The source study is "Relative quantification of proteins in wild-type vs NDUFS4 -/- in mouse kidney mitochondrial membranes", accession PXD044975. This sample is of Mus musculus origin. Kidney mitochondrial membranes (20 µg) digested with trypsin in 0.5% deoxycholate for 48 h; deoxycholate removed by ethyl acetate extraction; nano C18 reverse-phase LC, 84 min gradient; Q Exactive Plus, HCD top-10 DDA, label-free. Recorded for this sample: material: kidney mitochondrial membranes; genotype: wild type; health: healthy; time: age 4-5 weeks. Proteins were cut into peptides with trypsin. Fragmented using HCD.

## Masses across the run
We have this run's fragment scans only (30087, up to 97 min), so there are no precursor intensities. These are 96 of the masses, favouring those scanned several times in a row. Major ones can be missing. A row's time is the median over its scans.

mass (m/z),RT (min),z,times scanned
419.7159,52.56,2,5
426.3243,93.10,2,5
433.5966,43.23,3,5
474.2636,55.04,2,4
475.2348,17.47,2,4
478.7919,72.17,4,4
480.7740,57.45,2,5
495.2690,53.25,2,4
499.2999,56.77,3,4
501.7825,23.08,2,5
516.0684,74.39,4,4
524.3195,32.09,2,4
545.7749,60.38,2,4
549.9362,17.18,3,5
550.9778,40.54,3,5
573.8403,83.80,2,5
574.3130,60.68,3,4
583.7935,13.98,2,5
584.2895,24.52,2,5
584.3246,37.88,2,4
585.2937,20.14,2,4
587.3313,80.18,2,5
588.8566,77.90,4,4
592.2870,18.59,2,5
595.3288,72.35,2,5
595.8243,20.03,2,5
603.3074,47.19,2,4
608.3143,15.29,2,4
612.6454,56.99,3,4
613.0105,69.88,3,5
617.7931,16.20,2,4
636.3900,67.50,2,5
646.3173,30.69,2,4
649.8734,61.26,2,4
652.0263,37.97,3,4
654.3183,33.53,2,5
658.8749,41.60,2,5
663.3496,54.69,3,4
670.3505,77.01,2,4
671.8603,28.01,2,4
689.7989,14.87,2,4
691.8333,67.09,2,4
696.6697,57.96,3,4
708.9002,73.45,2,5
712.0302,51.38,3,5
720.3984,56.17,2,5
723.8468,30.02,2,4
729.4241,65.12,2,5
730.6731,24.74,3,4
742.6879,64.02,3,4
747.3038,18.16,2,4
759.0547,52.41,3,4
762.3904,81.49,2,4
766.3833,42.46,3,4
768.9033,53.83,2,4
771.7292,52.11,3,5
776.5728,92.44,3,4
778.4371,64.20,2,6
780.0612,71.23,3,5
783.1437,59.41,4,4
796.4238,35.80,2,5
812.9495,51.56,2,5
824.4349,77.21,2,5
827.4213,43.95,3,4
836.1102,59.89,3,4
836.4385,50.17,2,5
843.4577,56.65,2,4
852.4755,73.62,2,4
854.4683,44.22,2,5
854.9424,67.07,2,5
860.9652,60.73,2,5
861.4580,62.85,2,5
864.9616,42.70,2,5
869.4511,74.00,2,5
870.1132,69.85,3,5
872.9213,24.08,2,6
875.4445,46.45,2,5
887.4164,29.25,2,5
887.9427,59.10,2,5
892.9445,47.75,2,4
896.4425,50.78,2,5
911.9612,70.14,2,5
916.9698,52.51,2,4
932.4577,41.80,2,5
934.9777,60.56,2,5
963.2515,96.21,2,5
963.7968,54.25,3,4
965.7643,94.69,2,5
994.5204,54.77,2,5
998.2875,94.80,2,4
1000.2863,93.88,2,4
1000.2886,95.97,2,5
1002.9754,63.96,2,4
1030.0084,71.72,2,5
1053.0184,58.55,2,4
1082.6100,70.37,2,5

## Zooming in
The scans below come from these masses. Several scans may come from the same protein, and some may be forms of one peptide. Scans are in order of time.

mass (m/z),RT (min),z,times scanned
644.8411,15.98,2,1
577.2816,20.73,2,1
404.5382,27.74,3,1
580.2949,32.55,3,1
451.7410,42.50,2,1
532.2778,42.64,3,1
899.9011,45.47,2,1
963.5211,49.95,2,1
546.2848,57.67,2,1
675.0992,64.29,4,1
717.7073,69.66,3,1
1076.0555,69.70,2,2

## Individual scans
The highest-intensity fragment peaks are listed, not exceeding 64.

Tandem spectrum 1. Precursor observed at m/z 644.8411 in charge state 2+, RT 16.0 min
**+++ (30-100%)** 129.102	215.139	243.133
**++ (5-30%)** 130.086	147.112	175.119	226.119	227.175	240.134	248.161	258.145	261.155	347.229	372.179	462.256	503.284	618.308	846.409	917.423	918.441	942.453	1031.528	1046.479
Match: KELQDNVDVTK (99%)
From: Solute carrier organic anion transporter family member 1A1 (Slco1a1, Q9QXZ6)
Matched peaks: {"y1-H2O": 129.102, "y1-NH3": 130.086, "y1": 147.112, "b2-H2O": 240.134, "y2": 248.161, "b2": 258.145, "y3": 347.229, "y4": 462.256, "y8": 918.441, "b8": 942.453, "y9": 1031.528}

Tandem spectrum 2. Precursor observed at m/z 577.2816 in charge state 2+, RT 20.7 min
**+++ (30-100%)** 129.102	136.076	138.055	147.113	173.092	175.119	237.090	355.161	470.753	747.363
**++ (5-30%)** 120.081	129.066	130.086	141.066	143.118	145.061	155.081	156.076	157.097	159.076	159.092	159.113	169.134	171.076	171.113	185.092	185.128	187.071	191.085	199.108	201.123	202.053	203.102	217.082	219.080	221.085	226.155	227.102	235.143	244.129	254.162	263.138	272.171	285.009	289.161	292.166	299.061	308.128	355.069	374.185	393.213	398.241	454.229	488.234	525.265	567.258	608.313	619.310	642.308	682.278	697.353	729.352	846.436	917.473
Match: KYTPEQVAM(ox)A (99%)
From: Fructose-bisphosphate aldolase B (Aldob, Q91Y97)
Matched peaks: {"Y immonium": 136.076, "y2-CH4SO": 173.092, "y2-H2O": 219.080, "y2": 237.090, "y3-CH4SO": 244.129, "b2": 292.166, "y3": 308.128, "internal PEQ": 355.161, "b6++": 374.185, "b3": 393.213, "internal PEQV": 454.229, "internal PEQVA": 525.265, "b5": 619.310, "y7-CH4SO": 697.353, "b6-H2O": 729.352, "b6": 747.363, "b7": 846.436, "b8": 917.473}

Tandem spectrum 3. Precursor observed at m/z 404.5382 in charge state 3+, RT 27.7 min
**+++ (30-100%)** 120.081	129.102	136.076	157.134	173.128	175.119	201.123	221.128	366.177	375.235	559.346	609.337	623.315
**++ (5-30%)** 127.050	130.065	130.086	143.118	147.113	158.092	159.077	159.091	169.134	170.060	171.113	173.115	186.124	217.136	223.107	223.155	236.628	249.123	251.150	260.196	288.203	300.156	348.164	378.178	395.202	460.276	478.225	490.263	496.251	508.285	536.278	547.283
Match: DLHIGEGDSIR (99%)
From: Persulfide dioxygenase ETHE1, mitochondrial (Ethe1, Q9DCM0)
Matched peaks: {"y1-NH3": 158.092, "y1": 175.119, "a2": 201.123, "y4-H2O++": 236.628, "y2": 288.203, "internal IGE": 300.156, "b3-H2O": 348.164, "b3": 366.177, "y3": 375.235, "y4": 490.263, "a5": 508.285, "b5": 536.278, "y5": 547.283}

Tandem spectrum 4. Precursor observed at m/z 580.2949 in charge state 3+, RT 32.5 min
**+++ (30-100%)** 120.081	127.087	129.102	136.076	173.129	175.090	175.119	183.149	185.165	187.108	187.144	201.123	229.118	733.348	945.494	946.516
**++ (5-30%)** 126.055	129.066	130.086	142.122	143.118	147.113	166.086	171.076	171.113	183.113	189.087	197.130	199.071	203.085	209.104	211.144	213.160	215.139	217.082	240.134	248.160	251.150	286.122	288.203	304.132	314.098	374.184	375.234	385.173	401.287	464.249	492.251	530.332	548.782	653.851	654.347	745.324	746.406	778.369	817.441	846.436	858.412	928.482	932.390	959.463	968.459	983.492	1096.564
Against scan 3, this peptide measures about 527.27 Da heavier. Shared peaks include that scan's y1, y2 and y3.
Match: LSGAQADLHIGEGDSIR (99%)
From: Persulfide dioxygenase ETHE1, mitochondrial (Ethe1, Q9DCM0)
Matched peaks: {"a2": 173.129, "y1": 175.119, "b2-H2O": 183.113, "b2": 201.123, "b3-H2O": 240.134, "y2": 288.203, "y3": 375.234, "y9++": 492.251, "y7": 733.348, "y8": 846.436, "y9": 983.492, "y10": 1096.564}

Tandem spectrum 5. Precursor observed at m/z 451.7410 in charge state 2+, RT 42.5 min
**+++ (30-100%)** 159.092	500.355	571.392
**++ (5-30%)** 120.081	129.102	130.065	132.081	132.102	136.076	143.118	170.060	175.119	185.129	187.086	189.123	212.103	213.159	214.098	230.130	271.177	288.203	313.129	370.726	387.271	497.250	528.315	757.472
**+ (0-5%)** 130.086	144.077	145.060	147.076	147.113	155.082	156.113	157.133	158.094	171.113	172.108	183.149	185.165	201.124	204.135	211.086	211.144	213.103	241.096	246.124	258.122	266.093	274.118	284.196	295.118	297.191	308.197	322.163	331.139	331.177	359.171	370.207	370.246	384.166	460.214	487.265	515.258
Match: GPGFGVQAGL (90%)
From: NADH dehydrogenase [ubiquinone] flavoprotein 2, mitochondrial (Ndufv2, Q9D6J6)
Matched peaks: {"F immonium": 120.081, "y1": 132.102, "b2": 155.082, "y2-H2O": 171.113, "y2": 189.123, "b3": 212.103, "a4": 331.177, "b4": 359.171, "y4-H2O": 370.207, "a6": 487.265, "b6-H2O": 497.250, "b6": 515.258}
Apparently also in the isolation window: GSWALVLR [z=2] - b2 145.060, y1 175.119, y2 288.203, b3 331.139, y3 387.271, y4 500.355, y5 571.392, y6 757.472

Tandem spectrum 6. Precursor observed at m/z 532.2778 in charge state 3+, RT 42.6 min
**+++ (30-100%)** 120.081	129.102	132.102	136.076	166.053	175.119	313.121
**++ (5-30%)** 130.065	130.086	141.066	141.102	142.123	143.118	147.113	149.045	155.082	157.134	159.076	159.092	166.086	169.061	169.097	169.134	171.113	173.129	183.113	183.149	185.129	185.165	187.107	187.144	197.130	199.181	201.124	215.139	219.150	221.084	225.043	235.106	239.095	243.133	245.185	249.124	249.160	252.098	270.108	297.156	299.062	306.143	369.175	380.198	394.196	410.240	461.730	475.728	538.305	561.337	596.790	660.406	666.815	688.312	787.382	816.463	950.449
Match: ALNDHHVYLEGTLL (99%)
From: Fructose-bisphosphate aldolase B (Aldob, Q91Y97)
Matched peaks: {"y1": 132.102, "Y immonium": 136.076, "a2": 157.134, "b2": 185.129, "y2": 245.185, "b7++": 394.196, "b8++": 475.728, "b10++": 596.790, "b12-H2O++": 666.815, "b6": 688.312, "b7": 787.382, "b8": 950.449}

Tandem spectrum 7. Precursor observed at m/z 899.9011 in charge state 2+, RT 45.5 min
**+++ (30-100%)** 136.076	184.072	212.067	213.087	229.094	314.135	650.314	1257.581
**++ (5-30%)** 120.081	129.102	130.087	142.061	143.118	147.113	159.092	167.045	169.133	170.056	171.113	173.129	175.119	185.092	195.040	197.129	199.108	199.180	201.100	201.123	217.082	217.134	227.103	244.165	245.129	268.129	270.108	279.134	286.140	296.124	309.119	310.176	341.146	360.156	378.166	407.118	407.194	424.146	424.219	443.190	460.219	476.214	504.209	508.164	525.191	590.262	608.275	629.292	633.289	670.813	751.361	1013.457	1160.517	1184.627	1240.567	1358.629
Match: NNPDTPFDFTPENYK (99%)
From: NADH dehydrogenase [ubiquinone] flavoprotein 2, mitochondrial (Ndufv2, Q9D6J6)
Matched peaks: {"F immonium": 120.081, "y1-H2O": 129.102, "y1-NH3": 130.087, "Y immonium": 136.076, "y1": 147.113, "internal TP-CO": 171.113, "internal PD-CO": 185.092, "internal TP": 199.108, "a2": 201.100, "b2-NH3": 212.067, "internal PD": 213.087, "internal DT": 217.082, "internal PF-CO": 217.134, "internal PE": 227.103, "b2": 229.094, "internal PF": 245.129, "internal PDT-H2O": 296.124, "b3-NH3": 309.119, "y2": 310.176, "internal PDT": 314.135, "internal PEN": 341.146, "internal PFD": 360.156, "y3-NH3": 407.194, "b4-NH3": 424.146, "y3": 424.219, "internal PENY": 504.209, "b5-NH3": 525.191, "internal PFDFT": 608.275, "y10++": 629.292, "y5-NH3": 633.289, "y5": 650.314, "y11-H2O++": 670.813, "y6": 751.361, "y8": 1013.457, "y9": 1160.517, "y10": 1257.581, "y11": 1358.629}

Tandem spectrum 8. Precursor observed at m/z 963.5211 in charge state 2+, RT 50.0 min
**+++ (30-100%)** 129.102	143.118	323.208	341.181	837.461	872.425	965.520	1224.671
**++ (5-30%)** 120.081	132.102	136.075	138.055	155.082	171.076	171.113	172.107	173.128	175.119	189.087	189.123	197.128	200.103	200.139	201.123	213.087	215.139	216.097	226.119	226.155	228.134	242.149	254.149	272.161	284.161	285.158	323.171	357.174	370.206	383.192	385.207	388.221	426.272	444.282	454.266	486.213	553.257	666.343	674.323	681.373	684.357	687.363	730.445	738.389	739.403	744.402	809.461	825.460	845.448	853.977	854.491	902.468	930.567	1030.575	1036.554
Match: GLTSLTEPPKGPGFGVQAGL (90%)
From: NADH dehydrogenase [ubiquinone] flavoprotein 2, mitochondrial (Ndufv2, Q9D6J6)
Matched peaks: {"F immonium": 120.081, "y1": 132.102, "a2": 143.118, "b2": 171.113, "y2": 189.123, "y3-H2O": 242.149, "b3-H2O": 254.149, "b3": 272.161, "internal GVQ": 285.158, "internal PPK": 323.208, "b4-H2O": 341.181, "y4-H2O": 370.206, "y4": 388.221, "b5-H2O": 454.266, "b7-H2O": 684.357, "y9": 845.448, "y10": 902.468, "y11": 1030.575, "y13": 1224.671}

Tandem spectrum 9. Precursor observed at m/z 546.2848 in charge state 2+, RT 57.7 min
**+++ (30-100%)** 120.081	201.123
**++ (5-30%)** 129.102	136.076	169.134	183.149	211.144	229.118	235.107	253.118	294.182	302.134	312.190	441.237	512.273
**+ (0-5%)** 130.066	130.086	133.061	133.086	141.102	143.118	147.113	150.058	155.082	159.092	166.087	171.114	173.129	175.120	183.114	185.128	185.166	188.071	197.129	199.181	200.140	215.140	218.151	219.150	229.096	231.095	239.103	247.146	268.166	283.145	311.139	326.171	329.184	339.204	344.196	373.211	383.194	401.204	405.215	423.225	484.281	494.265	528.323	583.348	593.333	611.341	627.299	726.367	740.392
Match: DLPITEAVFS (60%)
From: Leucine-rich PPR motif-containing protein, mitochondrial (Lrpprc, Q6PB66), if the peptide is right
Matched peaks: {"F immonium": 120.081, "internal AV-CO": 143.118, "internal AV": 171.114, "internal LP-CO": 183.149, "internal IT-H2O": 197.129, "a2": 201.123, "internal LP": 211.144, "internal IT": 215.140, "internal VF-CO": 219.150, "b2": 229.118, "y2-H2O": 235.107, "internal VF": 247.146, "y2": 253.118, "internal PIT-H2O": 294.182, "internal TEA": 302.134, "internal PIT": 312.190, "b3": 326.171, "internal TEAV": 401.204, "y4-H2O": 405.215, "y4": 423.225, "internal PITE": 441.237, "internal PITEA": 512.273, "internal PITEAV": 611.341}

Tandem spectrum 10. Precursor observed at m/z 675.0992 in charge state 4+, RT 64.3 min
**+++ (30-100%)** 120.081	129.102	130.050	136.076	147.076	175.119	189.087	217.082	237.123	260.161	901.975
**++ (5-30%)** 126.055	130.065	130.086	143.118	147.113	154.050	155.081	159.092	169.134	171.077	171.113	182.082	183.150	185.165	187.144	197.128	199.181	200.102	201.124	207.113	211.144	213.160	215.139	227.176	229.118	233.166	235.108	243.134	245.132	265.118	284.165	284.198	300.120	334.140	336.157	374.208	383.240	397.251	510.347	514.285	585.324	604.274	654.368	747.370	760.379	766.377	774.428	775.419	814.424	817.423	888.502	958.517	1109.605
Match: SETYSTLIGLLLSKDDFTQAMHVK (90%)
From: Leucine-rich PPR motif-containing protein, mitochondrial (Lrpprc, Q6PB66)
Matched peaks: {"F immonium": 120.081, "y1-H2O": 129.102, "y1-NH3": 130.086, "Y immonium": 136.076, "y1": 147.113, "a2": 189.087, "b2": 217.082, "internal LIG": 284.198, "b3-H2O": 300.120, "y3": 383.240, "y4": 514.285, "y5": 585.324, "y13++": 760.379, "y7": 814.424, "y16++": 901.975, "y17++": 958.517}

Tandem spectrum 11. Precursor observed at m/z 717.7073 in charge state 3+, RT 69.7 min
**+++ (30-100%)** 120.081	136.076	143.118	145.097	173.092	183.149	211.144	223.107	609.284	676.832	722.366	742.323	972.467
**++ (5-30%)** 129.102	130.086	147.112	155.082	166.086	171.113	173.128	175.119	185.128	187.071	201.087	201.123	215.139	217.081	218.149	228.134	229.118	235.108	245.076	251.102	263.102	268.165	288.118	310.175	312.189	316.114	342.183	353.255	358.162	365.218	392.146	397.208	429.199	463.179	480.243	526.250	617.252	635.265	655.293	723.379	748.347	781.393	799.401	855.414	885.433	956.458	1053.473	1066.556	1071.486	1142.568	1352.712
Match: GIGETPIMPLGISYIEDFAK (99%)
From: Solute carrier organic anion transporter family member 1A1 (Slco1a1, Q9QXZ6) (or a close relative)
Matched peaks: {"F immonium": 120.081, "y1-H2O": 129.102, "y1-NH3": 130.086, "Y immonium": 136.076, "a2": 143.118, "y1": 147.112, "b2": 171.113, "internal PI-CO": 183.149, "internal GE": 187.071, "y2-NH3": 201.123, "internal PI": 211.144, "internal ED-CO": 217.081, "y2": 218.149, "internal SY-CO": 223.107, "b3": 228.134, "internal DF-CO": 235.108, "internal ED": 245.076, "internal SY": 251.102, "internal DF": 263.102, "internal PLG": 268.165, "internal GET": 288.118, "internal TPI": 312.189, "internal PIM": 342.183, "internal IED": 358.162, "y3": 365.218, "internal EDF": 392.146, "internal EDFA": 463.179, "y4": 480.243, "y5": 609.284, "y6": 722.366, "b8-H2O": 781.393, "b8": 799.401, "y7": 885.433, "y8": 972.467, "b11": 1066.556, "y10": 1142.568, "y12": 1352.712}

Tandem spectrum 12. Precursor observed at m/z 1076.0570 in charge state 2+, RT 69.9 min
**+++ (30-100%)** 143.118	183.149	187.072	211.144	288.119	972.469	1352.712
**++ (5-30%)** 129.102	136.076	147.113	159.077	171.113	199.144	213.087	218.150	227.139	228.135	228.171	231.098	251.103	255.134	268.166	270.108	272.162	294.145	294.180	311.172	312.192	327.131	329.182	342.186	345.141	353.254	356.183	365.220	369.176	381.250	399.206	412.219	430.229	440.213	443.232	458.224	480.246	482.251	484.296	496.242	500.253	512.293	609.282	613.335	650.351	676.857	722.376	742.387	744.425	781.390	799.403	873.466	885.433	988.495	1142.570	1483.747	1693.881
Same neutral mass as scan 11, at another charge and at about the same time. Shared peaks include scan 11's y3, y4, y5, y6, y7, y8, y10 and y12.
Match: GIGETPIMPLGISYIEDFAK (90%); alternatively GIGTEPIMPLGISYIEDFAK (5%)
The order of two neighbouring residues is in doubt.
From: Solute carrier organic anion transporter family member 1A1 (Slco1a1, Q9QXZ6) (or a close relative)
Matched peaks (top candidate): {"y1-H2O": 129.102, "Y immonium": 136.076, "a2": 143.118, "y1": 147.113, "b2": 171.113, "y2": 218.150, "b3": 228.135, "internal PLG": 268.166, "internal GET-H2O": 270.108, "internal GET": 288.119, "internal TPI-H2O": 294.180, "internal TPI": 312.192, "internal PIM": 342.186, "y3": 365.220, "internal PLGI": 381.250, "internal MPLG": 399.206, "a5": 430.229, "b5-H2O": 440.213, "internal TPIM": 443.232, "b5": 458.224, "y4": 480.246, "y5": 609.282, "b7-H2O": 650.351, "y12++": 676.857, "y6": 722.376, "y13++": 742.387, "b8-H2O": 781.390, "b8": 799.403, "y7": 885.433, "y8": 972.469, "y10": 1142.570, "y12": 1352.712, "y13": 1483.747, "y15": 1693.881}

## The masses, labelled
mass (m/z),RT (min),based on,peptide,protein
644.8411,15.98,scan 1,KELQDNVDVTK,Slco1a1
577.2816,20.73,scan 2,KYTPEQVAM(ox)A,Aldob
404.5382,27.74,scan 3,DLHIGEGDSIR,Ethe1
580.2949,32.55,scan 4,LSGAQADLHIGEGDSIR,Ethe1
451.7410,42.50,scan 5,GPGFGVQAGL,Ndufv2
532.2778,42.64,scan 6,ALNDHHVYLEGTLL,Aldob
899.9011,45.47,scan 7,NNPDTPFDFTPENYK,Ndufv2
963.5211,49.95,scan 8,GLTSLTEPPKGPGFGVQAGL,Ndufv2
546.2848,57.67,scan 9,DLPITEAVFS (uncertain),"Lrpprc, if the peptide is right"
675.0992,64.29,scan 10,SETYSTLIGLLLSKDDFTQAMHVK,Lrpprc
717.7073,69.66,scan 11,GIGETPIMPLGISYIEDFAK,Slco1a1 (or a close relative)
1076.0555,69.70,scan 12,GIGETPIMPLGISYIEDFAK,Slco1a1 (or a close relative)

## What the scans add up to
- Scans 1, 11 and 12: 2 peptides of Solute carrier organic anion transporter family member 1A1 (Slco1a1, Q9QXZ6). These scans cover residues 169-188 and 273-283 of its 670 residues. 1 of the peptides could also come from a close relative.
- Scans 2 and 6: 2 peptides of Fructose-bisphosphate aldolase B (Aldob, Q91Y97). These scans cover residues 216-229 and 243-252 of its 364 residues.
- Scans 3 and 4: 2 peptides of Persulfide dioxygenase ETHE1, mitochondrial (Ethe1, Q9DCM0). These scans cover residues 105-121 of its 254 residues.
- Scans 5, 7 and 8: 3 peptides of NADH dehydrogenase [ubiquinone] flavoprotein 2, mitochondrial (Ndufv2, Q9D6J6). These scans cover residues 46-60 and 229-248 of its 248 residues.